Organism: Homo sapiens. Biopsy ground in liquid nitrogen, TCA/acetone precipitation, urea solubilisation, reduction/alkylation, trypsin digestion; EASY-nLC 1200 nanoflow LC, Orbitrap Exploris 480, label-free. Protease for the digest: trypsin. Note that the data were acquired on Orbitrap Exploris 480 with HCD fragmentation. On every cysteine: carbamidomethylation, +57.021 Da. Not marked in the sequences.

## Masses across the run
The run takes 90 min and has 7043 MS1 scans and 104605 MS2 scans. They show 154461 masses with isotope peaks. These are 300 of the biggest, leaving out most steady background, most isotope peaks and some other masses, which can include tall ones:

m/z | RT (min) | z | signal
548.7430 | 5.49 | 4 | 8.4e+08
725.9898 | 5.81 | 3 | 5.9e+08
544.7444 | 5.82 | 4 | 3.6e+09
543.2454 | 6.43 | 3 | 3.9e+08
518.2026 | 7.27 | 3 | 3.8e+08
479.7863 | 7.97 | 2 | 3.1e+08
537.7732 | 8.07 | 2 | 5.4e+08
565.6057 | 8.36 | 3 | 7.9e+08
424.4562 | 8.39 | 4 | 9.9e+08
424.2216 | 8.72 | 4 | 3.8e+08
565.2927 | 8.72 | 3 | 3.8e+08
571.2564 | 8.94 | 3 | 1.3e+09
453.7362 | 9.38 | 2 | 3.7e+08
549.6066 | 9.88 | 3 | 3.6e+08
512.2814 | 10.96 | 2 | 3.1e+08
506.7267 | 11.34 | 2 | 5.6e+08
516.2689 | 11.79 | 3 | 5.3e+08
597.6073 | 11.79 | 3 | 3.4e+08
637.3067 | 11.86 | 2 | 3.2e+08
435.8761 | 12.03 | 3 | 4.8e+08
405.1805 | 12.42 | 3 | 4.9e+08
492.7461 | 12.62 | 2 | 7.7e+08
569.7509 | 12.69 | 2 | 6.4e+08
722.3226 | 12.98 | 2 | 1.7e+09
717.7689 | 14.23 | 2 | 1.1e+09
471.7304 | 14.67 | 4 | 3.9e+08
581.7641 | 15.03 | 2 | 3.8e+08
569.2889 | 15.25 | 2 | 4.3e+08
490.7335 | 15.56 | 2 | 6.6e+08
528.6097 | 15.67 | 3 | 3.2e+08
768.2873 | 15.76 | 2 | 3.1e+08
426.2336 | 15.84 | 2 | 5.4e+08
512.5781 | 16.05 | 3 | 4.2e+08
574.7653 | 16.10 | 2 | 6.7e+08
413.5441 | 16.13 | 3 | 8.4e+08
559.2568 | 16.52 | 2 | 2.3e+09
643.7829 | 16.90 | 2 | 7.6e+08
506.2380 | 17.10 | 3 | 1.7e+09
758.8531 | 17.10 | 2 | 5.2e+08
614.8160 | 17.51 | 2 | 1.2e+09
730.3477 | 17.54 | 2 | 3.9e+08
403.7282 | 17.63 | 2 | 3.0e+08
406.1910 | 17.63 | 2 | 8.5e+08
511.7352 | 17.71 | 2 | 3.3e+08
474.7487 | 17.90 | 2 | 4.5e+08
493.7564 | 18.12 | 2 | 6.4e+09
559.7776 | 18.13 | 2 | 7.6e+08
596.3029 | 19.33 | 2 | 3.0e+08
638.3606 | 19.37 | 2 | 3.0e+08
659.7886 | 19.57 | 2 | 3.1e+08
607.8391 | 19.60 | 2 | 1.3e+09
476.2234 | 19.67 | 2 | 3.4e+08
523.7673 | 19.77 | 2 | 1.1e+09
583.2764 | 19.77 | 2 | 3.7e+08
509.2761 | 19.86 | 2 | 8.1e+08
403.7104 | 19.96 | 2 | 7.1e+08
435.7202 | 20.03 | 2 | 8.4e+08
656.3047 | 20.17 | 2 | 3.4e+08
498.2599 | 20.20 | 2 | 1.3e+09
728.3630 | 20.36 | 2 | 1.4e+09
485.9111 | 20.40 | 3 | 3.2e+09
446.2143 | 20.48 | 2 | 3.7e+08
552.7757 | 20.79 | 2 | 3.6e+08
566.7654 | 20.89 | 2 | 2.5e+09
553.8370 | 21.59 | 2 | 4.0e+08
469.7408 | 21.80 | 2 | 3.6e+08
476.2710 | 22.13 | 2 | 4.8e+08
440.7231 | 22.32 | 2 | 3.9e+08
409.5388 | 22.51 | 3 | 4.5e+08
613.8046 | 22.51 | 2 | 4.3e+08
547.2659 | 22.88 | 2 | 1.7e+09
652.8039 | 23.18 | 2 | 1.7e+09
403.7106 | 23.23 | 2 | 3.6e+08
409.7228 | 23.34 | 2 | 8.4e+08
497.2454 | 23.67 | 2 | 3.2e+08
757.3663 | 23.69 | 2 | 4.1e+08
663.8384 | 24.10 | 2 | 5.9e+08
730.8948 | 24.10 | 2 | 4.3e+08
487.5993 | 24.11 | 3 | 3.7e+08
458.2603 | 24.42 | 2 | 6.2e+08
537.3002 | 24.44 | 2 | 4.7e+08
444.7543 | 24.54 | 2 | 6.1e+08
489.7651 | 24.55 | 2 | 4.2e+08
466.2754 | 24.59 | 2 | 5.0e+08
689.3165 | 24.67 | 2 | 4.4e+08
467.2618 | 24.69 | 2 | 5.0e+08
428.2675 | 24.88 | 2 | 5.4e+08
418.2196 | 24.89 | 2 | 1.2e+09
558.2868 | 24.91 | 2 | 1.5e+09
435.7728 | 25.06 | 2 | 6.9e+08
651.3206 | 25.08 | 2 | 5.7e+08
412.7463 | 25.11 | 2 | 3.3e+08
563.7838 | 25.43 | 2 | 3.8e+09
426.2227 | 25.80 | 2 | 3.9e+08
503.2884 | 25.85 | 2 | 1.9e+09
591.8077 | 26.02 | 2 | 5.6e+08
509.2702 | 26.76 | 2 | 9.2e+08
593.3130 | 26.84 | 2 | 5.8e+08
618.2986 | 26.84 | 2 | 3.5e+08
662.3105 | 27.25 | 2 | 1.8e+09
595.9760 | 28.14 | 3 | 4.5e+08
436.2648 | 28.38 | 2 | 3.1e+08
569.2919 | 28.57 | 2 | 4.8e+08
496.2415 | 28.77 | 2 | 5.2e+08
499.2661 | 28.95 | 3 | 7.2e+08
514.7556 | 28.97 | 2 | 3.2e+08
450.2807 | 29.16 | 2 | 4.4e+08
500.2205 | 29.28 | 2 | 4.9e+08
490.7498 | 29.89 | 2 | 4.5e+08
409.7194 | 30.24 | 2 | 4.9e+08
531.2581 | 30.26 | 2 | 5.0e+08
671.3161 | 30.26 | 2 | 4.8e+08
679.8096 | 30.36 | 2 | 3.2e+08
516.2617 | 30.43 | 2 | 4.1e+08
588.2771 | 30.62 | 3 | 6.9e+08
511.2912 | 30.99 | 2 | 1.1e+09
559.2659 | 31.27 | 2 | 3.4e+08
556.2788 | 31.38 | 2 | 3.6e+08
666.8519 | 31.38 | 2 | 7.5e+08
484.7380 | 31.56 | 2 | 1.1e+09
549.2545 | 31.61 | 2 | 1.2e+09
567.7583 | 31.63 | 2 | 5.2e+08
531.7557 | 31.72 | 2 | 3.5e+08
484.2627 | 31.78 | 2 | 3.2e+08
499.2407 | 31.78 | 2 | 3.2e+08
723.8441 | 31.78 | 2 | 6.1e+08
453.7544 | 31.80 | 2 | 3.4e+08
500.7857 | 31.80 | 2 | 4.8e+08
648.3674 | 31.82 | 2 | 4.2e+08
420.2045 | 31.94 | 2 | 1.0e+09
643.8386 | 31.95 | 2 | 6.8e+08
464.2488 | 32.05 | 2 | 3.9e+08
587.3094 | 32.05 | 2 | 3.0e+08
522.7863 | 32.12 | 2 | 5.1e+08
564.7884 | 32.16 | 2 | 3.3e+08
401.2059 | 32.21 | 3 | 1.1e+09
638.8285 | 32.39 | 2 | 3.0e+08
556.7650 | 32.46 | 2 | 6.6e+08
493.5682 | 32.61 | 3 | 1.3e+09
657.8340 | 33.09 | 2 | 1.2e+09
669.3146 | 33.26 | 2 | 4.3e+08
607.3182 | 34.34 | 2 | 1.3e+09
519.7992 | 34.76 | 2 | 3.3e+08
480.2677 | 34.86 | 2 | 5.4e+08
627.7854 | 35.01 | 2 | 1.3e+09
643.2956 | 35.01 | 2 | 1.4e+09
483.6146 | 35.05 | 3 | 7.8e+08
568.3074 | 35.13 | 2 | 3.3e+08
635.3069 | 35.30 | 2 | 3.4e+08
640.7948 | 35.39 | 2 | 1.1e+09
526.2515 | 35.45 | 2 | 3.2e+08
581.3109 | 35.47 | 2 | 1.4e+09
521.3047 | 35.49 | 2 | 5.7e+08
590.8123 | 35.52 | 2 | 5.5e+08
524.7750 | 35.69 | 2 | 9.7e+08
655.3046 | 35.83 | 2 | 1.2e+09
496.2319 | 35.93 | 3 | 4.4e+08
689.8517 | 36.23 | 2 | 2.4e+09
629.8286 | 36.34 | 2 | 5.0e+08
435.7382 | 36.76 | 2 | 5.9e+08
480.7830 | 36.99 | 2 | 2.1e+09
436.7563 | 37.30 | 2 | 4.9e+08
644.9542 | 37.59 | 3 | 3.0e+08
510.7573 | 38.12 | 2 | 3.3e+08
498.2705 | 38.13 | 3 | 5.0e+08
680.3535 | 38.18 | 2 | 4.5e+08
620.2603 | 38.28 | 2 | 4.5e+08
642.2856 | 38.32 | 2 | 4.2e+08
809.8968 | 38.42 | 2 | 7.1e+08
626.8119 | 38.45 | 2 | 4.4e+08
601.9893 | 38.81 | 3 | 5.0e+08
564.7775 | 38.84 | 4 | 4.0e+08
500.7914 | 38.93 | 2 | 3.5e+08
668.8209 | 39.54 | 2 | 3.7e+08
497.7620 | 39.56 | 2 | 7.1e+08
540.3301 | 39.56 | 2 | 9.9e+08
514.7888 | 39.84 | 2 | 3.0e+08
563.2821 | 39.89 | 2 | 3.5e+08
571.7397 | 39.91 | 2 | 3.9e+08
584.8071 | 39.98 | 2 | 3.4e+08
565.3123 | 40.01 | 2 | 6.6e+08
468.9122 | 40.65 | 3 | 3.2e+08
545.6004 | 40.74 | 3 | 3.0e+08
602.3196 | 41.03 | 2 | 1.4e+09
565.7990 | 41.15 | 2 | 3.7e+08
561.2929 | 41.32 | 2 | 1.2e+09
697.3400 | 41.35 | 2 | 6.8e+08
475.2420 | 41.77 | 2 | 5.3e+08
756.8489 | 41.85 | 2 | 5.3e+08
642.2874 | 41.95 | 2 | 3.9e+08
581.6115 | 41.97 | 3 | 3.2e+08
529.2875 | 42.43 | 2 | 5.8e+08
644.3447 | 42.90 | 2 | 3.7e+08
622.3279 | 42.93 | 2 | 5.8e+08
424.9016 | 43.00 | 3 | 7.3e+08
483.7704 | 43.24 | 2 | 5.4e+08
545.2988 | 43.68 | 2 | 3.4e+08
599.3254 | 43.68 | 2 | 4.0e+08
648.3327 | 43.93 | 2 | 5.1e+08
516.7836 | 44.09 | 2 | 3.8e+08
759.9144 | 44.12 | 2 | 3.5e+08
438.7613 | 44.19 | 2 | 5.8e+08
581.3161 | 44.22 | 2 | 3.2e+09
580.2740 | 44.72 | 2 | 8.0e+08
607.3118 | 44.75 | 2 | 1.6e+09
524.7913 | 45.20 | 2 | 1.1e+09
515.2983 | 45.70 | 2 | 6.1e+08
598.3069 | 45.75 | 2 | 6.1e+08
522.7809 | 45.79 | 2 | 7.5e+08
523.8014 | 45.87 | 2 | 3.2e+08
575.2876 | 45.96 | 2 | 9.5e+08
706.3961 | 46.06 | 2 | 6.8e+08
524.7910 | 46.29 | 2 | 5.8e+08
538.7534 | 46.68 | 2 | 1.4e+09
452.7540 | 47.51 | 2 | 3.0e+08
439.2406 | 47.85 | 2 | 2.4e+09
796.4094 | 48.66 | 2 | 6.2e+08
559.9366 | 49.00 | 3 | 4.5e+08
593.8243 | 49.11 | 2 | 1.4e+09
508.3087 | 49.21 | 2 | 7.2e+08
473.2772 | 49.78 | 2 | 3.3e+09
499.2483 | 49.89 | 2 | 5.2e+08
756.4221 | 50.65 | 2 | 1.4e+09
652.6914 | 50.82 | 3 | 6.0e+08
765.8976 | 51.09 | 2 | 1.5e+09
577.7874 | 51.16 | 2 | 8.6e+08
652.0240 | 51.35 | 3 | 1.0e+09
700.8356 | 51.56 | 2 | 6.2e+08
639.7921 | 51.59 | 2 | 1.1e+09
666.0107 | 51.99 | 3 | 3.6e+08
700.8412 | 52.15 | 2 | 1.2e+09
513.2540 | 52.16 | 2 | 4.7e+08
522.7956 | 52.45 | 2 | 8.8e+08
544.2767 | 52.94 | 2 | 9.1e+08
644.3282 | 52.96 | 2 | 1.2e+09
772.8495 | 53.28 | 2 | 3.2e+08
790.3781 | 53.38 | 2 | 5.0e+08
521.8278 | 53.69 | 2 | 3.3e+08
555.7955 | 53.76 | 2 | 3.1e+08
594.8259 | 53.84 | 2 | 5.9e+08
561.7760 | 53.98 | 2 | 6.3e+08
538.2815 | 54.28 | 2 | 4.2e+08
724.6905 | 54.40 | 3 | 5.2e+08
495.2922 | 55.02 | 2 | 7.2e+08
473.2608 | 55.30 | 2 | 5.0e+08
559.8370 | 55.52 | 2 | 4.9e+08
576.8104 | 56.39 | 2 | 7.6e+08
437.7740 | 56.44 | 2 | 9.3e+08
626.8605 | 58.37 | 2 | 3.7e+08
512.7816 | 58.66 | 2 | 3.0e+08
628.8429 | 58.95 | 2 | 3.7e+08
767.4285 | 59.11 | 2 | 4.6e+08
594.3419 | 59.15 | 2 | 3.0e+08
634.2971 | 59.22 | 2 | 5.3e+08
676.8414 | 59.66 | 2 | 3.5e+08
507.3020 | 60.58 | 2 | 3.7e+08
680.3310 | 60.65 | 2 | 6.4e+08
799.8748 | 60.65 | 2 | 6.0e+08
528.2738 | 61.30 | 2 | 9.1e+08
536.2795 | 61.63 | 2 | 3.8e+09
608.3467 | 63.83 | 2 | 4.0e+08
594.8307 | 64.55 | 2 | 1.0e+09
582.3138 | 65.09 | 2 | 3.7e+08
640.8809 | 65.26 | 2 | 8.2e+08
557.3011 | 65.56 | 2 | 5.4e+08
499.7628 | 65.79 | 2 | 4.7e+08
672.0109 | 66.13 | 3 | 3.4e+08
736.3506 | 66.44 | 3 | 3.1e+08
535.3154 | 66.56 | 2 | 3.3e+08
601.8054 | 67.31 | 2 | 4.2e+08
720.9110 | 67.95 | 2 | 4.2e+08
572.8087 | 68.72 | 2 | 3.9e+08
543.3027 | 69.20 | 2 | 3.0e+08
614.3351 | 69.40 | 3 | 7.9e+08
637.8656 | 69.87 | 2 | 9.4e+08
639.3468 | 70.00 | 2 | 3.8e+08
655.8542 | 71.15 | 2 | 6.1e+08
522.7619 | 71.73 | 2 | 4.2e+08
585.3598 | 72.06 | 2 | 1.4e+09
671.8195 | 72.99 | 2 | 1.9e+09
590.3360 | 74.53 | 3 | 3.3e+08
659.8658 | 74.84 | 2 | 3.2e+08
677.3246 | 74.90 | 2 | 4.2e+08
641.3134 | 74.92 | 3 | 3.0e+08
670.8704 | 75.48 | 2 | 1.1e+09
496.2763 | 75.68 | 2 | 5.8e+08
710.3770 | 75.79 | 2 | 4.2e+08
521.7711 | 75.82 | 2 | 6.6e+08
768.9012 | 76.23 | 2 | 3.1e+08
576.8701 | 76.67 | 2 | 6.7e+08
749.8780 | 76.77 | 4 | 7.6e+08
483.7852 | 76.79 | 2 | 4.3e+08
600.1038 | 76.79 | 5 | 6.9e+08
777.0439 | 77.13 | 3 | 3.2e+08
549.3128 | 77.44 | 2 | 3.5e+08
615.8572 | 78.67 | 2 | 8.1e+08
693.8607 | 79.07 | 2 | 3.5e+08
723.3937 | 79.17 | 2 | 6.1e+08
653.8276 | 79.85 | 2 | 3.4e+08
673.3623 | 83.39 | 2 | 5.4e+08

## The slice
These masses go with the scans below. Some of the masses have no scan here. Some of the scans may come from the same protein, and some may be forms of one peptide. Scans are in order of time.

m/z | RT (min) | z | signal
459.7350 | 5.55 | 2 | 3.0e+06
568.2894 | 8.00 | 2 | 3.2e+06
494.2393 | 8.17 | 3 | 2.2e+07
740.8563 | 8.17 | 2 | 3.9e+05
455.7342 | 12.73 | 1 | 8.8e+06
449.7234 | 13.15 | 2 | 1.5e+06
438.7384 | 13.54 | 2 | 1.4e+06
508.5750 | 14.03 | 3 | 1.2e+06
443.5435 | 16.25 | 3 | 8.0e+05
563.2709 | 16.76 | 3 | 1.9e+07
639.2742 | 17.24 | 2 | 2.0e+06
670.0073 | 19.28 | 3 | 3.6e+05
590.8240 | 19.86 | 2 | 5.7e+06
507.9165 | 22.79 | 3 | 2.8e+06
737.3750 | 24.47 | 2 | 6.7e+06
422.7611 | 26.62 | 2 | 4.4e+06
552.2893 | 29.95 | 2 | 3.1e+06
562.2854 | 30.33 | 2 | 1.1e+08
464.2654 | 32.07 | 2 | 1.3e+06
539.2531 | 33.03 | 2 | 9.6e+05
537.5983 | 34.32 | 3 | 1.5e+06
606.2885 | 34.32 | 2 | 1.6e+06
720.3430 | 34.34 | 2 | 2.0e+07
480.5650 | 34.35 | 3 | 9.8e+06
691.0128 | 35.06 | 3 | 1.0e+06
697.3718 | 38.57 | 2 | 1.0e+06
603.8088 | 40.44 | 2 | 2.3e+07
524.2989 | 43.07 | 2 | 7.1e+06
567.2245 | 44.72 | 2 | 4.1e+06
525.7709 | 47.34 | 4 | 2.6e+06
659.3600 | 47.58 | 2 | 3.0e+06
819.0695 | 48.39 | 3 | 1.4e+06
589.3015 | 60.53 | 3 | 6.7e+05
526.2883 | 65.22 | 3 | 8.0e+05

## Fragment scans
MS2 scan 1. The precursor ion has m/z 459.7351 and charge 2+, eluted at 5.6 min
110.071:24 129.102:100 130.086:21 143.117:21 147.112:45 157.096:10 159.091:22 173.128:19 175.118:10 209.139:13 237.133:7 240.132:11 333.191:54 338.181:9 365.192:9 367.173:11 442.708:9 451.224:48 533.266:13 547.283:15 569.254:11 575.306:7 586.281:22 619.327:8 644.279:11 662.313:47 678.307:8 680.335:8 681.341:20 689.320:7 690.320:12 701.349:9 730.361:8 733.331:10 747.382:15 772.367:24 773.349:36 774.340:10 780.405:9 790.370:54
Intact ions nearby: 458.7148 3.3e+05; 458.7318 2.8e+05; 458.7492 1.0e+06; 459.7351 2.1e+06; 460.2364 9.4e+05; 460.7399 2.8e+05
Ion assignments:
y(1)	147.112
y(2)	333.191
y(4)	533.266
y(5)	662.313
y(6)	790.370
b(5)	586.281
b(6)	772.367
y(1)-18	129.102
y(1)-17	130.086
y(6)-17	773.349
b(2)-17	240.132
b(5)-17	569.254
p-17^2	451.224
imm. W	159.091
Proposed sequence: KQEAEWK
Assignment confidence: 0.99
Source protein: Clathrin light chain A (CLTA, P09496)

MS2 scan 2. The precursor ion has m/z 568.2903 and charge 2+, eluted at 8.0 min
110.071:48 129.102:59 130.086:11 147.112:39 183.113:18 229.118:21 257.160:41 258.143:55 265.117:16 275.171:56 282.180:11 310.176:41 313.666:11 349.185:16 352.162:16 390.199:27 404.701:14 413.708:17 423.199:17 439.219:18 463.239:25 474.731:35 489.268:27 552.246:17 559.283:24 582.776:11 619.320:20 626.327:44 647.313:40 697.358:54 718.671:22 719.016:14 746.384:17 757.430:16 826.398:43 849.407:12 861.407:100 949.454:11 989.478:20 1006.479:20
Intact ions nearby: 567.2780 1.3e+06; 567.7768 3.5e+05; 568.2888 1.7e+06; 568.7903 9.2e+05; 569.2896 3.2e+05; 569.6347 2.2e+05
Ion assignments:
y(1)	147.112
y(2)	275.171
y(3)	390.199
y(4)	489.268
y(5)	626.327
y(5)^2	313.666
y(6)	697.358
y(6)^2	349.185
y(7)	826.398
y(7)^2	413.708
y(8)^2	463.239
b(3)	310.176
b(4)	439.219
b(6)	647.313
b(7)	746.384
b(8)	861.407
b(9)	989.478
y(1)-18	129.102
y(1)-17	130.086
y(2)-18	257.160
y(2)-17	258.143
y(7)-18^2	404.701
a(2)	183.113
a(3)	282.180
a(6)	619.320
p-18^2	559.283
int. VE	229.118
int. HVD	352.162
int. AHVD	423.199
imm. H	110.071
Proposed sequence: [Glu->pyro-Glu]-EVVEAHVDQK
Assignment confidence: 0.75
Source protein: Glutamine amidotransferase-like class 1 domain-containing protein 3, mitochondrial (GATD3, P0DPI2), if the peptide is right

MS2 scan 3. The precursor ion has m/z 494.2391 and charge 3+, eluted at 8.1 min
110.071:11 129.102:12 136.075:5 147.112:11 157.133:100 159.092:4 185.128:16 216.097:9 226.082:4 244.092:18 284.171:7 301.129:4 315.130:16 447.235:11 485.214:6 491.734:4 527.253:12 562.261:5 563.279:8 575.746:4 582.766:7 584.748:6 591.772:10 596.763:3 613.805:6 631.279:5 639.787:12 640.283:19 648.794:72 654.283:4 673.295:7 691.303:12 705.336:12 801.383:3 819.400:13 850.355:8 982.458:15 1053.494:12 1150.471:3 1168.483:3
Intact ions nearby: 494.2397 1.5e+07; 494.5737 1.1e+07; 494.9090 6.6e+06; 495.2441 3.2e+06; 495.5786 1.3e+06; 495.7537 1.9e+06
Ion assignments:
y(1)	147.112
y(2)	284.171
y(3)	447.235
y(4)	562.261
y(5)	691.303
y(6)	819.400
y(7)	982.458
y(7)^2	491.734
y(8)	1053.494
y(8)^2	527.253
y(9)^2	591.772
y(10)^2	648.794
y(11)^2	705.336
b(2)	185.128
y(1)-18	129.102
y(5)-18	673.295
y(6)-18	801.383
y(9)-18^2	582.766
y(10)-18^2	639.787
y(10)-17^2	640.283
a(2)	157.133
int. NE-28	216.097
int. NE-18	226.082
int. NE	244.092
int. YH	301.129
int. NEA	315.130
imm. H	110.071
imm. Y	136.075
Proposed sequence: AINEAYKEDYHK
Assignment confidence: 0.99
Source protein: Annexin A6 (ANXA6, P08133)

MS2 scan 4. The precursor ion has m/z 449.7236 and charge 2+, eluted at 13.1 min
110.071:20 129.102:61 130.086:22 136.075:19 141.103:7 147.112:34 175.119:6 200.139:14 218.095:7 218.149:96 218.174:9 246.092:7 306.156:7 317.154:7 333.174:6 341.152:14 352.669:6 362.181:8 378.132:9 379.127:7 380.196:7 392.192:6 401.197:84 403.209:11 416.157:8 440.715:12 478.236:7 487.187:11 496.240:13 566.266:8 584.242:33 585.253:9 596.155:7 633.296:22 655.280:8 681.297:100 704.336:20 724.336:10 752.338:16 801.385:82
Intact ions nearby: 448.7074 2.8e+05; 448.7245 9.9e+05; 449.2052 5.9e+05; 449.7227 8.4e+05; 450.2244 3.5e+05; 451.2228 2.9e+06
Ion assignments:
y(1)	147.112
y(2)	218.149
y(3)	333.174
y(4)	496.240
y(5)	633.296
y(5)^2	317.154
y(6)	704.336
y(6)^2	352.669
y(7)	801.385
y(7)^2	401.197
b(4)	403.209
b(5)	566.266
b(6)	681.297
b(6)^2	341.152
b(7)	752.338
y(1)-18	129.102
y(1)-17	130.086
y(2)-18	200.139
y(4)-18	478.236
y(7)-18^2	392.192
a(7)	724.336
p-18^2	440.715
int. PAH	306.156
int. HYD	416.157
int. PAHYD	584.242
int. PAHYDA	655.280
imm. H	110.071
imm. Y	136.075
Proposed sequence: PPAHYDAK
Assignment confidence: 0.99
Source protein: Annexin A6 (ANXA6, P08133)

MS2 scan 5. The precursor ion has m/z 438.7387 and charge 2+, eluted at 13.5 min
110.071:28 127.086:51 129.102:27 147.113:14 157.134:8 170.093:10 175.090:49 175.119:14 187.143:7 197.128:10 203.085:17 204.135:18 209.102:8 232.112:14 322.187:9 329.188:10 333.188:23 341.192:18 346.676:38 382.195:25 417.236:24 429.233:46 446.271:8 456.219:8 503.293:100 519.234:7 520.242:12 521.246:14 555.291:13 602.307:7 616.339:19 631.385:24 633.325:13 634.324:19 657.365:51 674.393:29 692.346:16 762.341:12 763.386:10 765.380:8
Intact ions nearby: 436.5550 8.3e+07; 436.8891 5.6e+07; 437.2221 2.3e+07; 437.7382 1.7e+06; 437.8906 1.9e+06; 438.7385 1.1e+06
Ion assignments:
y(1)	175.119
y(3)	333.188
y(4)	446.271
y(5)	503.293
y(6)	674.393
b(2)	203.085
y(6)-17	657.365
y(6)-17^2	329.188
a(2)	175.090
Proposed sequence: AMK[Carbamyl]GLGTR
Assignment confidence: 0.90
Source protein: Annexin A6 (ANXA6, P08133)

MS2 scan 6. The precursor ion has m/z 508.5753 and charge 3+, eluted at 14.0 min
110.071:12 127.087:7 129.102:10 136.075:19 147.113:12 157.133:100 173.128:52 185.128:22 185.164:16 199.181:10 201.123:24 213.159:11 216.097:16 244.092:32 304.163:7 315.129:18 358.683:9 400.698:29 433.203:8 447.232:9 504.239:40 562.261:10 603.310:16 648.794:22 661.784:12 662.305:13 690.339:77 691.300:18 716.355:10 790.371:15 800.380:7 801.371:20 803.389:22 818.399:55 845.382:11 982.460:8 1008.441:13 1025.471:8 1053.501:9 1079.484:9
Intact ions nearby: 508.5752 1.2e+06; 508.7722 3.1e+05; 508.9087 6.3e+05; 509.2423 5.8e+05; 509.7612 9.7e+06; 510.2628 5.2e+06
Ion assignments:
y(1)	147.113
y(3)	447.232
y(4)	562.261
y(5)	691.300
y(7)	982.460
y(8)	1053.501
y(10)^2	648.794
y(1)-18	129.102
imm. H	110.071
imm. Y	136.075
Proposed sequence: [Carbamyl]-AINEAYKEDYHK
Assignment confidence: 0.50
Other candidates: AINEAYK[Carbamyl]EDYHK (0.30)
Too few site-determining ions to place the modification firmly.
Source protein: Annexin A6 (ANXA6, P08133), if the peptide is right

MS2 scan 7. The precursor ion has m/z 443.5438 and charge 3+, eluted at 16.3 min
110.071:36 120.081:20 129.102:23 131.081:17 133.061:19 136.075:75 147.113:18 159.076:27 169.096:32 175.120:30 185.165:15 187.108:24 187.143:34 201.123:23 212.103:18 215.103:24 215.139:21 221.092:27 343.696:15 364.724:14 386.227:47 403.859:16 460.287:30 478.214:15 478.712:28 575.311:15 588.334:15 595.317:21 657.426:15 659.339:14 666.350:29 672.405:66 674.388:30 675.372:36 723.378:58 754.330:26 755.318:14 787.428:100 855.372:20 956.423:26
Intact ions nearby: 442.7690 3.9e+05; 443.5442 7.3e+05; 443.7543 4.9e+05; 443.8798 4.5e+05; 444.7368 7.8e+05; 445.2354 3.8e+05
Ion assignments:
y(1)	133.061
y(4)	478.214
y(6)	754.330
y(7)	855.372
y(8)	956.423
y(8)^2	478.712
b(2)	159.076
b(6)	575.311
a(2)	131.081
imm. H	110.071
imm. F	120.081
Proposed sequence: TGTITTFEHAHN
Assignment confidence: 0.99
Source protein: Elongation factor 2 (EEF2, P13639)

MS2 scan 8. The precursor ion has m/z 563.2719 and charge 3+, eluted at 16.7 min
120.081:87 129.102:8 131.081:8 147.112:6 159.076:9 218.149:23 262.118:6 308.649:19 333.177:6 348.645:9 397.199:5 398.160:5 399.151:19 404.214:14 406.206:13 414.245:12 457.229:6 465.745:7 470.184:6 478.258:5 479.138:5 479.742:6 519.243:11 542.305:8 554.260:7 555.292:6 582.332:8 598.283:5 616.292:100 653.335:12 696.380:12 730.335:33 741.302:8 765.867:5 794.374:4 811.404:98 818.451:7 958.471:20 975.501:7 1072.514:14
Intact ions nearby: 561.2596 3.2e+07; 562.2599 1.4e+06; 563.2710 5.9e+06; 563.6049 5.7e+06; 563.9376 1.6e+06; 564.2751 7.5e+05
Ion assignments:
y(1)	147.112
y(2)	218.149
y(3)	333.177
y(4)	404.214
y(5)	519.243
y(6)	616.292
y(6)^2	308.649
y(7)	730.335
b(2)	159.076
b(4)	414.245
b(6)	582.332
b(7)	696.380
b(8)	811.404
b(8)^2	406.206
b(9)	958.471
b(9)^2	479.742
b(10)	1072.514
y(1)-18	129.102
y(6)-18	598.283
b(8)-17	794.374
b(8)-18^2	397.199
a(2)	131.081
int. FN	262.118
int. PDAD	399.151
int. PDADA	470.184
imm. F	120.081
Proposed sequence: GTVRPANDFNPDADAK
Assignment confidence: 0.99
Source protein: Annexin A6 (ANXA6, P08133)

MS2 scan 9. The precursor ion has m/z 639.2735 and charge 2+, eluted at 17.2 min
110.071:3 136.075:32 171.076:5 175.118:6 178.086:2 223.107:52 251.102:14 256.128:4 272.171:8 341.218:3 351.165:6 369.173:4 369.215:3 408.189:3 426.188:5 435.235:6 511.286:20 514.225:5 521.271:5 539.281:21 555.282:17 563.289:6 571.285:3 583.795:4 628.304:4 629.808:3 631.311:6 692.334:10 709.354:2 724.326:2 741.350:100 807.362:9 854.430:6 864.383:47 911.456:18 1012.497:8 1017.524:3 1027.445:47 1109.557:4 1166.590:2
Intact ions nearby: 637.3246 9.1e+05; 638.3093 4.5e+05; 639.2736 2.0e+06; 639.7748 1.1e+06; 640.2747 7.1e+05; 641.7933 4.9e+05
Ion assignments:
y(1)	175.118
y(2)	272.171
y(3)	435.235
y(4)	563.289
y(5)	692.334
y(6)	807.362
y(7)	864.383
y(8)	1027.445
y(8)^2	514.225
b(2)	251.102
a(2)	223.107
imm. Y	136.075
Proposed sequence: SYYGDEQYPR
Assignment confidence: 0.99
Source protein: Prolyl endopeptidase FAP (FAP, Q12884)

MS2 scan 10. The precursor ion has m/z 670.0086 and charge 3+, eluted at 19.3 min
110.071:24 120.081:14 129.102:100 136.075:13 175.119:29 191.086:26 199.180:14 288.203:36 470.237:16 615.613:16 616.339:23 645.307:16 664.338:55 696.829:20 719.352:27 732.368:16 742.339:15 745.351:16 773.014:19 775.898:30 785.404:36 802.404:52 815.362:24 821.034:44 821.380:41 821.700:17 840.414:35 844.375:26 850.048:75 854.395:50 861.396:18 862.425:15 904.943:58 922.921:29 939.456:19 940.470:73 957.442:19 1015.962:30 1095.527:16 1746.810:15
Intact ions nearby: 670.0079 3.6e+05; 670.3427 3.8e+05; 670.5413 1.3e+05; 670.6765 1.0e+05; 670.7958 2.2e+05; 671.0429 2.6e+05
Ion assignments:
y(1)	175.119
y(2)	288.203
y(5)	616.339
y(7)	802.404
y(8)	939.456
y(8)^2	470.237
y(12)^2	719.352
y(13)^2	775.898
y(14)^2	840.414
y(15)^2	904.943
y(16)^2	940.470
b(12)^2	696.829
p-17^3	664.338
imm. H	110.071
Proposed sequence: KAEELIQQEHADQAEIR
Assignment confidence: 0.99
Source protein: Interferon-induced protein with tetratricopeptide repeats 2 (IFIT2, P09913)

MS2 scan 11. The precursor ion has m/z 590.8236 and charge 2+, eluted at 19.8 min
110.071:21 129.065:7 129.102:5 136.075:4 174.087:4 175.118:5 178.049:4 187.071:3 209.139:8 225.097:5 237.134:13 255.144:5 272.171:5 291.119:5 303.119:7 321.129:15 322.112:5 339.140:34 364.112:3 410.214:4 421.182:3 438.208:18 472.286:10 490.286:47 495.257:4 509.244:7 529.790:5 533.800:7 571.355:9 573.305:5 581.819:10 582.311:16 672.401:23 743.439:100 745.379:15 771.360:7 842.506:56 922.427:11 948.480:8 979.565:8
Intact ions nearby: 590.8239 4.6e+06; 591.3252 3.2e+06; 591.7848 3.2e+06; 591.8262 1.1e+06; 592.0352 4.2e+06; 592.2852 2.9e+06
Ion assignments: no assignments
Proposed sequence: unknown

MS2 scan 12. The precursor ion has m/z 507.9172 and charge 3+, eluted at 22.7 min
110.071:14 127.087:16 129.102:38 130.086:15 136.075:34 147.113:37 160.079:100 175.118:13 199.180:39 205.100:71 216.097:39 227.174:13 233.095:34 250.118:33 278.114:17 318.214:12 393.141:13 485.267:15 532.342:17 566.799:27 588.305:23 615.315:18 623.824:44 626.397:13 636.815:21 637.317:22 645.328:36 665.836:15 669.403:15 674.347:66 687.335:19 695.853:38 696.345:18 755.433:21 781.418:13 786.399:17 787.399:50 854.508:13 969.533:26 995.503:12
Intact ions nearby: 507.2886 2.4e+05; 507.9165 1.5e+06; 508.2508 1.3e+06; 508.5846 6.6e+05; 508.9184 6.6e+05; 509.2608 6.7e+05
Ion assignments: no assignments
Proposed sequence: unidentified

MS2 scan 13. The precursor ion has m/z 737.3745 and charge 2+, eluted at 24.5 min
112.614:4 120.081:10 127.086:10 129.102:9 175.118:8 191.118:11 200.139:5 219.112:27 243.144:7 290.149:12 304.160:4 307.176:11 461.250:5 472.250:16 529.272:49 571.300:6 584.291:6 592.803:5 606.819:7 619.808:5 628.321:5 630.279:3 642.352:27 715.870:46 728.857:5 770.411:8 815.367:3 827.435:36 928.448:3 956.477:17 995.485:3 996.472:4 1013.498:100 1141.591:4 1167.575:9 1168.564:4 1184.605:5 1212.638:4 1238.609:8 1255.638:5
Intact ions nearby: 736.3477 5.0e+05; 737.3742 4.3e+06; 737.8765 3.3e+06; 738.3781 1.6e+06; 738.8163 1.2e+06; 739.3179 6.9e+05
Ion assignments:
y(1)	175.118
y(2)	304.160
y(4)	472.250
y(5)	529.272
y(6)	642.352
y(7)	770.411
y(8)	827.435
y(9)	956.477
y(10)	1013.498
y(11)	1184.605
y(11)^2	592.803
y(12)	1255.638
y(12)^2	628.321
b(2)	219.112
b(3)	290.149
b(4)	461.250
y(10)-18	995.485
y(10)-17	996.472
y(11)-17	1167.575
y(11)-17^2	584.291
y(12)-17	1238.609
y(12)-17^2	619.808
b(8)-17	815.367
b(9)-17	928.448
a(2)	191.118
p-17^2	728.857
int. AK[Carbamyl]	243.144
imm. F	120.081
Proposed sequence: FAAK[Carbamyl]GEGQLGPAER
Assignment confidence: 0.90
Source protein: Elongation factor 2 (EEF2, P13639)

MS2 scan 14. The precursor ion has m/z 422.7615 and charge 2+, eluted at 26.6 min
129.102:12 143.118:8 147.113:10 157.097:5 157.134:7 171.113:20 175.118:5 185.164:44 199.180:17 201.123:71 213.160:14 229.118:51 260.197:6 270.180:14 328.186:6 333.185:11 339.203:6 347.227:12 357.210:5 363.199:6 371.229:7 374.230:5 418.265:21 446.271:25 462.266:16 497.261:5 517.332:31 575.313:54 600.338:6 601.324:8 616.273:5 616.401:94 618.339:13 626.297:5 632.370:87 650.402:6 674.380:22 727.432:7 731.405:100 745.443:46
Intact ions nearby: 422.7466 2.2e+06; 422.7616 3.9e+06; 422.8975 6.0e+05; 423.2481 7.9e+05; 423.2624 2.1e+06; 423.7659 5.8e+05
Ion assignments:
y(1)	147.113
y(2)	260.197
y(3)	347.227
y(4)	418.265
y(5)	517.332
y(6)	616.401
y(7)	745.443
b(2)	229.118
b(3)	328.186
y(1)-18	129.102
y(7)-18	727.432
a(2)	201.123
int. VVA	270.180
int. VVAS	357.210
int. VASL	371.229
Proposed sequence: VEVVASLK
Assignment confidence: 0.99
Source protein: C-X-C motif chemokine 5 (CXCL5, P42830) (or a close relative)

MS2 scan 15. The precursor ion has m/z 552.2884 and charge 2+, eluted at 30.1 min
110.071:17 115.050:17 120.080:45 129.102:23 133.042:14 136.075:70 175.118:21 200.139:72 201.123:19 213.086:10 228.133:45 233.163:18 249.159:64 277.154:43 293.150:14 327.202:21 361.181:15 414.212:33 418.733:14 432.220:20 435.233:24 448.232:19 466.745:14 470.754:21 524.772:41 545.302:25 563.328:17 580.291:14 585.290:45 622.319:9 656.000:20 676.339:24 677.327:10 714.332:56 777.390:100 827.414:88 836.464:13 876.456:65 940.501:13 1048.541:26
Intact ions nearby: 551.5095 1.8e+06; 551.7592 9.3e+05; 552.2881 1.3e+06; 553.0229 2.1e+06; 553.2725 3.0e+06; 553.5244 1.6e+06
Ion assignments:
y(1)	175.118
y(3)	448.232
y(4)	585.290
y(4)^2	293.150
y(5)	714.332
y(6)	827.414
y(6)^2	414.212
y(7)	940.501
y(7)^2	470.754
b(2)	277.154
a(2)	249.159
imm. H	110.071
imm. C(cam)	133.042
imm. Y	136.075
Proposed sequence: YLLEHLCR
Assignment confidence: 0.99
Source protein: Rho GTPase-activating protein 9 (ARHGAP9, Q9BRR9)

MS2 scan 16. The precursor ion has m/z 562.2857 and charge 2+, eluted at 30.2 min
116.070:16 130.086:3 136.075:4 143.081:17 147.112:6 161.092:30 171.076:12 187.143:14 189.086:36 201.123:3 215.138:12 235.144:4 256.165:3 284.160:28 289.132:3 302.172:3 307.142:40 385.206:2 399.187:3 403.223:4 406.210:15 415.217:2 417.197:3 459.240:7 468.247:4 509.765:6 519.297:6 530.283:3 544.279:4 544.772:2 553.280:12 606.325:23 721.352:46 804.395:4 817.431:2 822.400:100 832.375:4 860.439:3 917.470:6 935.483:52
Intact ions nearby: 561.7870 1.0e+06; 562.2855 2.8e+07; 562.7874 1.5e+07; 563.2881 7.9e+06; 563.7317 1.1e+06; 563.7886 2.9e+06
Ion assignments:
y(1)	147.112
y(2)	307.142
y(3)	406.210
y(4)	519.297
y(5)	606.325
y(6)	721.352
y(7)	822.400
y(8)	935.483
y(8)^2	468.247
b(2)	189.086
b(3)	302.172
b(8)	817.431
y(1)-17	130.086
y(2)-18	289.132
y(7)-18	804.395
y(8)-18	917.470
y(8)-18^2	459.240
y(9)-18^2	509.765
b(2)-18	171.076
b(3)-18	284.160
b(4)-18	385.206
a(2)	161.092
p-18^2	553.280
int. TL-28	187.143
int. SL	201.123
int. TL	215.138
int. DSLV	415.217
int. LTDS	417.197
Proposed sequence: STLTDSLVCK
Assignment confidence: 0.99
Source protein: Elongation factor 2 (EEF2, P13639)

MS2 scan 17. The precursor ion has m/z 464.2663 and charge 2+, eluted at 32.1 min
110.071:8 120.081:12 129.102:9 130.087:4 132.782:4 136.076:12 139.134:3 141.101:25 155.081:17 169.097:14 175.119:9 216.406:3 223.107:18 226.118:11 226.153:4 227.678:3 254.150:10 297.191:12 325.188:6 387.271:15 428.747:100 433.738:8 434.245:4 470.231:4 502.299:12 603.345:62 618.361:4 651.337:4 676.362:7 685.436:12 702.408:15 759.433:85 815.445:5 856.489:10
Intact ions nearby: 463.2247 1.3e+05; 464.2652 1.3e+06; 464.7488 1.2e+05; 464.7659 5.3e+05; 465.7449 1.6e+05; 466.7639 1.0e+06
Ion assignments:
y(1)	175.119
y(3)	387.271
y(4)	502.299
y(5)	603.345
y(6)	702.408
y(7)	759.433
y(8)	856.489
y(8)^2	428.747
b(2)	169.097
b(3)	226.118
b(4)	325.188
a(2)	141.101
a(4)	297.191
int. PG	155.081
int. PGV	254.150
Proposed sequence: APGVTDVLR
Assignment confidence: 0.99
Source protein: Interferon-induced protein with tetratricopeptide repeats 2 (IFIT2, P09913)

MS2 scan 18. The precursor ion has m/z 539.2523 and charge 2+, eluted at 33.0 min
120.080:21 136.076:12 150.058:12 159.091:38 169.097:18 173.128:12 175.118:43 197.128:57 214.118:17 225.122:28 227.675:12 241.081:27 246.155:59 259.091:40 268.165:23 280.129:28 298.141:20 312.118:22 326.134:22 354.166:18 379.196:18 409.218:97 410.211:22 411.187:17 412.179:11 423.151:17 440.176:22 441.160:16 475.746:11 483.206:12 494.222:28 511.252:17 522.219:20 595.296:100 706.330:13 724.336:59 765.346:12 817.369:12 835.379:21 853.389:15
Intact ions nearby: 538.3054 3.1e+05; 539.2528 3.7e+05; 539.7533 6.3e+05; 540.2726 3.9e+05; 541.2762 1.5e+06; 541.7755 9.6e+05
Ion assignments:
y(1)	175.118
y(2)	246.155
y(3)	409.218
y(4)	595.296
y(5)	724.336
b(2)	225.122
b(3)	354.166
b(4)	483.206
y(5)-18	706.330
a(2)	197.128
int. EE-18	241.081
int. EE	259.091
imm. Y	136.076
imm. W	159.091
Proposed sequence: [Glu->pyro-Glu]-ELEEWYAR
Assignment confidence: 0.75
Source protein: Clathrin light chain A (CLTA, P09496), if the peptide is right

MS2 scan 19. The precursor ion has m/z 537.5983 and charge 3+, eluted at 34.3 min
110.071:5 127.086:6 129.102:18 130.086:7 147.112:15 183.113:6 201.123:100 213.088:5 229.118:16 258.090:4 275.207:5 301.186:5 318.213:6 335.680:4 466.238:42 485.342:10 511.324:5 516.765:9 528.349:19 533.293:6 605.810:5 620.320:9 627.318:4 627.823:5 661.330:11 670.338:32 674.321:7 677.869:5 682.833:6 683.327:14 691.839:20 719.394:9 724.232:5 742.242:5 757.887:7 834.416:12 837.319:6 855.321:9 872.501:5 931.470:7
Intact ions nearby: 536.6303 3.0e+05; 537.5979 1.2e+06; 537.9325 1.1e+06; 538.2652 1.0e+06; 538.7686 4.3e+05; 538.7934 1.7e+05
Ion assignments:
y(1)	147.112
y(2)	318.213
y(4)	528.349
y(7)	872.501
y(10)^2	627.318
y(11)^2	691.839
b(2)	229.118
y(1)-18	129.102
y(1)-17	130.086
y(2)-17	301.186
y(4)-17	511.324
y(11)-18^2	682.833
y(11)-17^2	683.327
a(2)	201.123
imm. H	110.071
y(10)^2 isotope	627.823
Proposed sequence: DLEEDHACIPIK[Carbamyl]K
Assignment confidence: 0.90
Source protein: Elongation factor 2 (EEF2, P13639)

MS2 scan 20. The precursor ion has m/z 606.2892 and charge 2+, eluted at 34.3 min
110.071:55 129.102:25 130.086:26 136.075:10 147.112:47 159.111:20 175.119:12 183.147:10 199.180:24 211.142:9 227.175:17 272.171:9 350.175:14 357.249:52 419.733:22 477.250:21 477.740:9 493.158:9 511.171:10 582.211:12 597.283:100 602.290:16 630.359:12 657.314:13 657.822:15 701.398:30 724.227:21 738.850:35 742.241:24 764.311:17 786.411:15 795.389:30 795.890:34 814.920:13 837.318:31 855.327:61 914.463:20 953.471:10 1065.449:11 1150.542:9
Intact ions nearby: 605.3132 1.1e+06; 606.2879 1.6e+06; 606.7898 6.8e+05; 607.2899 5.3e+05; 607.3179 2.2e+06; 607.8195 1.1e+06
Ion assignments:
y(1)	147.112
y(3)	357.249
y(5)	630.359
y(6)	701.398
y(7)^2	419.733
y(8)	953.471
y(8)^2	477.250
b(4)	511.171
b(5)	582.211
b(6)	742.241
b(7)	855.327
b(9)	1065.449
y(1)-18	129.102
y(1)-17	130.086
b(4)-18	493.158
b(6)-18	724.227
b(7)-18	837.318
p-18^2	597.283
int. IP-28	183.147
int. IP	211.142
imm. H	110.071
Proposed sequence: EEDHACIPIK
Assignment confidence: 0.99
Source protein: Elongation factor 2 (EEF2, P13639)

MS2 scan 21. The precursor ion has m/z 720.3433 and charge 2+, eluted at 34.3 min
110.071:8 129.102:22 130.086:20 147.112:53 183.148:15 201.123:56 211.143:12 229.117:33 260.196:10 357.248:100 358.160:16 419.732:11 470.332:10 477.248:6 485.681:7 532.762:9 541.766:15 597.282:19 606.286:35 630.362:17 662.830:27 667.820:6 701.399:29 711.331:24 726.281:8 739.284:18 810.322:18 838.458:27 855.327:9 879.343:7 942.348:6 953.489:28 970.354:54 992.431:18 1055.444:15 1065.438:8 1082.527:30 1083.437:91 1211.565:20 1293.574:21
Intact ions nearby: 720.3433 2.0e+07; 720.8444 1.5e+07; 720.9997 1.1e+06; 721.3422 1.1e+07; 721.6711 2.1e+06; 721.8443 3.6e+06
Relative to scan 20, the neutral mass is about 228.11 Da heavier. The two peak together, so the shorter may have broken off the longer in the ion source. The peaks in common include scan 20's y(1), y(3), y(5), y(6), y(7)^2, y(8) and y(8)^2. Moved by the same mass: scan 20's b(4) to 739.284 (b(6) here), b(5) to 810.322 (b(7) here), b(6) to 970.354 (b(8) here), b(7) to 1083.437 (b(9) here), b(9) to 1293.574 (b(11) here).
Ion assignments:
y(1)	147.112
y(2)	260.196
y(3)	357.248
y(4)	470.332
y(5)	630.362
y(6)	701.399
y(7)	838.458
y(7)^2	419.732
y(8)	953.489
y(8)^2	477.248
y(9)	1082.527
y(9)^2	541.766
y(10)	1211.565
y(10)^2	606.286
y(11)^2	662.830
b(2)	229.117
b(3)	358.160
b(6)	739.284
b(7)	810.322
b(8)	970.354
b(8)^2	485.681
b(9)	1083.437
b(11)	1293.574
y(1)-18	129.102
y(1)-17	130.086
y(9)-18^2	532.762
y(10)-18^2	597.282
a(2)	201.123
a(9)	1055.444
p-18^2	711.331
int. IP-28	183.148
int. IP	211.143
imm. H	110.071
Proposed sequence: DLEEDHACIPIK
Assignment confidence: 0.99
Source protein: Elongation factor 2 (EEF2, P13639)

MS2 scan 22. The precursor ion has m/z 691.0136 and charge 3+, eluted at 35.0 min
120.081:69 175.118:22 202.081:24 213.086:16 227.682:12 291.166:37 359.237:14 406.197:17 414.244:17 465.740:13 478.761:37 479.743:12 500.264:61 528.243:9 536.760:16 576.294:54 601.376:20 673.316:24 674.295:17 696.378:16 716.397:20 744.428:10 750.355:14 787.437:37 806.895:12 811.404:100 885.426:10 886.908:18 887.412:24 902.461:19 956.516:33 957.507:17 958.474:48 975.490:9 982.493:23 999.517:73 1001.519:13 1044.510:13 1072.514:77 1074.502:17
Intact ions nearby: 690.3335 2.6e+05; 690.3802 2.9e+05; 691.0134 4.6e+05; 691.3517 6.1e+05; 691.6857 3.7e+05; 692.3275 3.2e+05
Compared with scan 8, this peptide measures about 383.23 Da heavier. Recurring here: scan 8's b(4), b(7), b(8), b(9), b(9)^2 and b(10). Shifted by that mass: that scan's y(2) to 601.376 (y(5) here), y(3) to 716.397 (y(6) here), y(4) to 787.437 (y(7) here), y(5) to 902.461 (y(8) here), y(6) to 999.517 (y(9) here).
Ion assignments:
y(1)	175.118
y(3)	359.237
y(5)	601.376
y(6)	716.397
y(7)	787.437
y(8)	902.461
y(9)	999.517
y(9)^2	500.264
b(4)	414.244
b(7)	696.378
b(8)	811.404
b(9)	958.474
b(9)^2	479.743
b(10)	1072.514
b(10)^2	536.760
y(9)-17	982.493
b(10)-17^2	528.243
a(10)	1044.510
int. PD	213.086
imm. F	120.081
Proposed sequence: GTVRPANDFNPDADAK[Carbamyl]ALR
Assignment confidence: 0.90
Source protein: Annexin A6 (ANXA6, P08133)

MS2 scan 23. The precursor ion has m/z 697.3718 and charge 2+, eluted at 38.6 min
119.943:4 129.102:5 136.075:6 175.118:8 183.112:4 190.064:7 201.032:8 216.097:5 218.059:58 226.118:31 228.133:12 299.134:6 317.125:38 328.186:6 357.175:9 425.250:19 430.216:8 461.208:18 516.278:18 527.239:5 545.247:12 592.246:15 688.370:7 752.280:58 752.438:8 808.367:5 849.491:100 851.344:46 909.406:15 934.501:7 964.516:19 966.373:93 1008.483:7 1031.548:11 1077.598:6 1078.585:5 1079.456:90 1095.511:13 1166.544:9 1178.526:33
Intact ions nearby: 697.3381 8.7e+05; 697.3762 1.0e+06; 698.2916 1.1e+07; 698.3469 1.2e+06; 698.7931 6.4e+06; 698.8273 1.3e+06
Ion assignments:
y(1)	175.118
y(7)	752.438
y(8)	849.491
y(8)^2	425.250
y(9)	964.516
y(10)	1077.598
b(3)-18	299.134
b(5)-18	527.239
p-18^2	688.370
int. QLD	357.175
Proposed sequence: TSQLDPPALQAPR
Assignment confidence: 0.90
Source protein: Rho GTPase-activating protein 9 (ARHGAP9, Q9BRR9)

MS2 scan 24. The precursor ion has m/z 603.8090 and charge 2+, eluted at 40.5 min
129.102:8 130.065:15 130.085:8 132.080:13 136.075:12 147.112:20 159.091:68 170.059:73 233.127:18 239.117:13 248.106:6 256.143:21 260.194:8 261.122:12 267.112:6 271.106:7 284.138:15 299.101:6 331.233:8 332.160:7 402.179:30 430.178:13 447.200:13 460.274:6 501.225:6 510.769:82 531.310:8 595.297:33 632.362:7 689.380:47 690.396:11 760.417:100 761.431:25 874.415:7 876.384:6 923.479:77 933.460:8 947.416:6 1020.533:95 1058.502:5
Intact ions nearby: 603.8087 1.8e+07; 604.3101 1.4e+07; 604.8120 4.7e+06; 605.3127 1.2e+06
Ion assignments:
y(1)	147.112
y(2)	260.194
y(3)	331.233
y(4)	460.274
y(5)	531.310
y(6)	632.362
y(7)	689.380
y(8)	760.417
y(9)	923.479
y(10)	1020.533
y(10)^2	510.769
b(2)	284.138
b(3)	447.200
b(8)	876.384
b(9)	947.416
y(1)-18	129.102
y(1)-17	130.085
a(2)	256.143
p-17^2	595.297
int. PY-28	233.127
int. PY	261.122
int. PYA	332.160
imm. Y	136.075
imm. W	159.091
Proposed sequence: WPYAGTAEAIK
Assignment confidence: 0.99
Source protein: Glutamine amidotransferase-like class 1 domain-containing protein 3, mitochondrial (GATD3, P0DPI2)

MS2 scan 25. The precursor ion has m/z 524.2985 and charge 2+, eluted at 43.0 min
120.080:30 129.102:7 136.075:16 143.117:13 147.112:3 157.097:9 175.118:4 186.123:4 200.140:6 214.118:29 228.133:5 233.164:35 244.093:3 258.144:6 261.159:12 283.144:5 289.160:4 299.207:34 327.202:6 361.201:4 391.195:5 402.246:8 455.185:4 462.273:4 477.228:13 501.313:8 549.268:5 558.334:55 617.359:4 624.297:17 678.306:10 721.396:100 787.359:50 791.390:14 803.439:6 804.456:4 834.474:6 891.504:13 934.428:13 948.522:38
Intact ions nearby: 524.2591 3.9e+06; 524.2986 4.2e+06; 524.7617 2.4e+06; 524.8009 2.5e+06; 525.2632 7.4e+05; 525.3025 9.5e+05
Ion assignments:
y(1)	175.118
y(2)	289.160
y(3)	402.246
y(4)	501.313
y(5)	558.334
y(6)	721.396
y(6)^2	361.201
y(7)	834.474
y(8)	891.504
y(9)	948.522
b(2)	157.097
b(3)	214.118
b(4)	327.202
a(2)	129.102
a(3)	186.123
a(4)	299.207
int. LN-28	200.140
int. LN	228.133
int. GGIY	391.195
imm. Y	136.075
Proposed sequence: VGGIYGVLNR
Assignment confidence: 0.99
Source protein: Elongation factor 2 (EEF2, P13639)

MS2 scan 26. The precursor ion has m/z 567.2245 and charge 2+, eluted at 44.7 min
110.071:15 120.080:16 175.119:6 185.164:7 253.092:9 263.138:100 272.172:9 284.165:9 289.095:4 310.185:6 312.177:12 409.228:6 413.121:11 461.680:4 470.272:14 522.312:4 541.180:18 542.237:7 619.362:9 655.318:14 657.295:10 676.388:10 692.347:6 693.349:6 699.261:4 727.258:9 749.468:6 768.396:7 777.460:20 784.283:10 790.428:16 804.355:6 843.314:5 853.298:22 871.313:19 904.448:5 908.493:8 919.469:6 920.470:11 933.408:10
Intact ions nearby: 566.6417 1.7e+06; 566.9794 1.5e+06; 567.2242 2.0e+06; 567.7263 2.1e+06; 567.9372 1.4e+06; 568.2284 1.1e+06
Ion assignments:
y(2)	263.138
b(2)	253.092
b(3)	413.121
b(4)	541.180
b(5)	727.258
b(6)	784.283
b(7)	871.313
b(7)-18	853.298
a(5)	699.261
a(7)	843.314
int. CQ	289.095
imm. H	110.071
imm. F	120.080
Proposed sequence: DHCQWGSPF
Assignment confidence: 0.99
Source protein: CB1 cannabinoid receptor-interacting protein 1 (CNRIP1, Q96F85)

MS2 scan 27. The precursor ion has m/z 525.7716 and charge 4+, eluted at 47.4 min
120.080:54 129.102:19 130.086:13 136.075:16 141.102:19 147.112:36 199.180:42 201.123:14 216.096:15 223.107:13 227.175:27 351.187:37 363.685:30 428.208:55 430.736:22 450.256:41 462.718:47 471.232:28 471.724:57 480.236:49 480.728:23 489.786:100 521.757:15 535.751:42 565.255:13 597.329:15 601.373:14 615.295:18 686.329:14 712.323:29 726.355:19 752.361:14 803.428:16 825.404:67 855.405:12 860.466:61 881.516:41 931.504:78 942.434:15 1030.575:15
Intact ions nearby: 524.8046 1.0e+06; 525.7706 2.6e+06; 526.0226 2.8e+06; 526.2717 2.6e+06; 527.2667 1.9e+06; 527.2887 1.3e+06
Ion assignments:
y(1)	147.112
y(8)	860.466
y(8)^2	430.736
y(9)	931.504
y(10)	1030.575
b(3)	351.187
b(4)	450.256
b(5)	597.329
b(6)^2	363.685
b(7)	855.405
b(7)^2	428.208
b(8)	942.434
b(8)^2	471.724
b(9)^2	535.751
y(1)-18	129.102
y(1)-17	130.086
b(8)-18^2	462.718
int. SQ	216.096
imm. F	120.080
Proposed sequence: RGHVFEESQVAGT[Dehydrated]PMFVVK
Assignment confidence: 0.80
Source protein: Elongation factor 2 (EEF2, P13639), if the peptide is right

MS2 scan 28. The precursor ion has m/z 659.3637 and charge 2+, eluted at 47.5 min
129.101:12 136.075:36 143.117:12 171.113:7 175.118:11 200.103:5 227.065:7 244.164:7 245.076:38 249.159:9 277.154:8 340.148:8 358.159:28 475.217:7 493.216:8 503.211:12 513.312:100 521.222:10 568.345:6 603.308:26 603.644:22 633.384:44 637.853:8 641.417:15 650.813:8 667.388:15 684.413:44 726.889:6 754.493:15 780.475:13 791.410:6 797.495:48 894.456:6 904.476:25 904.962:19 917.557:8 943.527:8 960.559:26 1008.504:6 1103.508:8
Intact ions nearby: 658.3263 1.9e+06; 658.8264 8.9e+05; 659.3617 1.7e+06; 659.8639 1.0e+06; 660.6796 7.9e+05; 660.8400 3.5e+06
Ion assignments:
y(1)	175.118
y(4)	513.312
y(5)	684.413
y(6)	797.495
y(7)	960.559
b(2)	245.076
b(3)	358.159
b(4)	521.222
y(5)-17	667.388
y(6)-17	780.475
y(7)-17	943.527
b(2)-18	227.065
b(3)-18	340.148
b(4)-18	503.211
int. LY-28	249.159
int. LY	277.154
imm. Y	136.075
Proposed sequence: EDLYLK[Carbamyl]PIQR
Assignment confidence: 0.90
Source protein: Elongation factor 2 (EEF2, P13639)

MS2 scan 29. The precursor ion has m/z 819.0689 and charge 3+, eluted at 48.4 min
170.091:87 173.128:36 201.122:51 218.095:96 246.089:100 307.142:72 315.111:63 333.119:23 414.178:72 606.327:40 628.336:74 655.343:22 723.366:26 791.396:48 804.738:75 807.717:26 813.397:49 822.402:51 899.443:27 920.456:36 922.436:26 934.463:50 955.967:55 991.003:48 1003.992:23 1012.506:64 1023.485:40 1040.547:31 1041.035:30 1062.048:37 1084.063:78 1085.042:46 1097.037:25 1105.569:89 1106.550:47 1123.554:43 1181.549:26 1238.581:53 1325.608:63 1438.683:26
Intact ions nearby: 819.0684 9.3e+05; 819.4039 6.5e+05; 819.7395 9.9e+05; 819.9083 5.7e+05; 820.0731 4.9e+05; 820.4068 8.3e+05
Ion assignments: no assignments
Proposed sequence: unassigned

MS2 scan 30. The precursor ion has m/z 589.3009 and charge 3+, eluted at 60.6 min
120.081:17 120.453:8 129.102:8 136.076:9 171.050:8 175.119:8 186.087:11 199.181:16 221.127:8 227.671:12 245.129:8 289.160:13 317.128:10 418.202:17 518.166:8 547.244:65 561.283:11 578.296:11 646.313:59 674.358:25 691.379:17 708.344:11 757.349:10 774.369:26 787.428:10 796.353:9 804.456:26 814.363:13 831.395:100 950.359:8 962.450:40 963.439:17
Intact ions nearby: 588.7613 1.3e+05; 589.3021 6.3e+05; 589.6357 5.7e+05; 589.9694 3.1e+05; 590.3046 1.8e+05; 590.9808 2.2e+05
Ion assignments:
y(1)	175.119
y(2)	289.160
y(3)	418.202
y(4)	547.244
y(5)	646.313
y(6)	774.369
y(7)	831.395
b(5)	578.296
b(6)	691.379
b(7)	804.456
y(6)-17	757.349
y(7)-17	814.363
b(6)-17	674.358
b(7)-17	787.428
int. GQ	186.087
int. LM	245.129
int. MGQ	317.128
imm. Y	136.076
Proposed sequence: [Carbamyl]-KGVSYLLMGQVEENR
Assignment confidence: 0.55
Other candidates: K[Carbamyl]GVSYLLMGQVEENR (0.20)
Too few site-determining ions to place the modification firmly.
Source protein: Procollagen C-endopeptidase enhancer 1 (PCOLCE, Q15113), if the peptide is right

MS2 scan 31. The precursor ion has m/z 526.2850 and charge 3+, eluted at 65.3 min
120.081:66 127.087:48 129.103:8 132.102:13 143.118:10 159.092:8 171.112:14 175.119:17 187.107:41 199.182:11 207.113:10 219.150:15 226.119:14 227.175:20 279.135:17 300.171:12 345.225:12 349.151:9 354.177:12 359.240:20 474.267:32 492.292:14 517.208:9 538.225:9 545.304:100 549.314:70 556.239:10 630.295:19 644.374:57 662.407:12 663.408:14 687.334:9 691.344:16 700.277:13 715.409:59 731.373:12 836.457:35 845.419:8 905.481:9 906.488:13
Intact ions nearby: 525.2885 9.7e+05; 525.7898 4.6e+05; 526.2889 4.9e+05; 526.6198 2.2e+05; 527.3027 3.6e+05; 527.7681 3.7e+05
Ion assignments:
y(1)	175.119
y(3)	359.240
y(4)	474.267
y(5)	545.304
y(6)	644.374
y(7)	715.409
b(3)	349.151
b(7)	691.344
b(8)-17	845.419
a(2)	207.113
int. AV-28	143.118
int. AV	171.112
imm. F	120.081
Proposed sequence: FSNISAAK[Carbamyl]AVADAIR
Assignment confidence: 0.90
Source protein: T-complex protein 1 subunit delta (CCT4, P50991)

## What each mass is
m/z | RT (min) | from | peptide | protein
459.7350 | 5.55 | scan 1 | KQEAEWK | CLTA
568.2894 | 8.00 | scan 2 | [Glu->pyro-Glu]-EVVEAHVDQK (uncertain) | GATD3, if the peptide is right
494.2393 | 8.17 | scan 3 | AINEAYKEDYHK | ANXA6
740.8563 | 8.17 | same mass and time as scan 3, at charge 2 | AINEAYKEDYHK | ANXA6
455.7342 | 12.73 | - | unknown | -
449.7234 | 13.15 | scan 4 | PPAHYDAK | ANXA6
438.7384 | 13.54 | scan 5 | AMK[Carbamyl]GLGTR | ANXA6
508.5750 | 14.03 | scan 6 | [Carbamyl]-AINEAYKEDYHK (only a guess) | ANXA6, if the peptide is right
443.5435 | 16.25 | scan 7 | TGTITTFEHAHN | EEF2
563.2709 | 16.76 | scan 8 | GTVRPANDFNPDADAK | ANXA6
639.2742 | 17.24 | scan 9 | SYYGDEQYPR | FAP
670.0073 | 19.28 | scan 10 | KAEELIQQEHADQAEIR | IFIT2
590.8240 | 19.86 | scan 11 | unknown | -
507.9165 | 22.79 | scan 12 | unknown | -
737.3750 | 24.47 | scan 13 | FAAK[Carbamyl]GEGQLGPAER | EEF2
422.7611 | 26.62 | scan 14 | VEVVASLK | CXCL5 (or a close relative)
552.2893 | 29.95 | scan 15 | YLLEHLCR | ARHGAP9
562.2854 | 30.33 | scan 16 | STLTDSLVCK | EEF2
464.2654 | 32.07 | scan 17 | APGVTDVLR | IFIT2
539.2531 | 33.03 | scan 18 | [Glu->pyro-Glu]-ELEEWYAR (uncertain) | CLTA, if the peptide is right
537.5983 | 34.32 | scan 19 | DLEEDHACIPIK[Carbamyl]K | EEF2
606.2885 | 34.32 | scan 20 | EEDHACIPIK | EEF2
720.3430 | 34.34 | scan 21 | DLEEDHACIPIK | EEF2
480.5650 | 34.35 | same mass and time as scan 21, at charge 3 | DLEEDHACIPIK | EEF2
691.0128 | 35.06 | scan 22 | GTVRPANDFNPDADAK[Carbamyl]ALR | ANXA6
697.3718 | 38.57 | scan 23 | TSQLDPPALQAPR | ARHGAP9
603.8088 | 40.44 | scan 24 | WPYAGTAEAIK | GATD3
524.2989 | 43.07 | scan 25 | VGGIYGVLNR | EEF2
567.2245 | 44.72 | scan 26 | DHCQWGSPF | CNRIP1
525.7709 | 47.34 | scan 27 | RGHVFEESQVAGT[Dehydrated]PMFVVK (uncertain) | EEF2, if the peptide is right
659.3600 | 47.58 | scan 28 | EDLYLK[Carbamyl]PIQR | EEF2
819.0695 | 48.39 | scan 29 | unknown | -
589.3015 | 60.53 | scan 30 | [Carbamyl]-KGVSYLLMGQVEENR (uncertain) | PCOLCE, if the peptide is right
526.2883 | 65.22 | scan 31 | FSNISAAK[Carbamyl]AVADAIR | CCT4

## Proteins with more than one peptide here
- Scans 3, 4, 5, 8 and 22: 5 peptides of Annexin A6 (ANXA6, P08133). These scans cover residues 263-270, 355-373, 435-442 and 472-483 of its 673 residues. Scan 6 may belong here too.
- Scans 7, 13, 16, 19, 20, 21, 25 and 28: 8 peptides of Elongation factor 2 (EEF2, P13639). These scans cover residues 33-42, 236-249, 440-449, 482-493, 560-572 and 756-765 of its 858 residues. Scan 27 may belong here too.
- Scans 10 and 17: 2 peptides of Interferon-induced protein with tetratricopeptide repeats 2 (IFIT2, P09913). These scans cover residues 76-92 and 243-251 of its 472 residues.
- Scans 15 and 23: 2 peptides of Rho GTPase-activating protein 9 (ARHGAP9, Q9BRR9). These scans cover residues 299-311 and 687-694 of its 750 residues.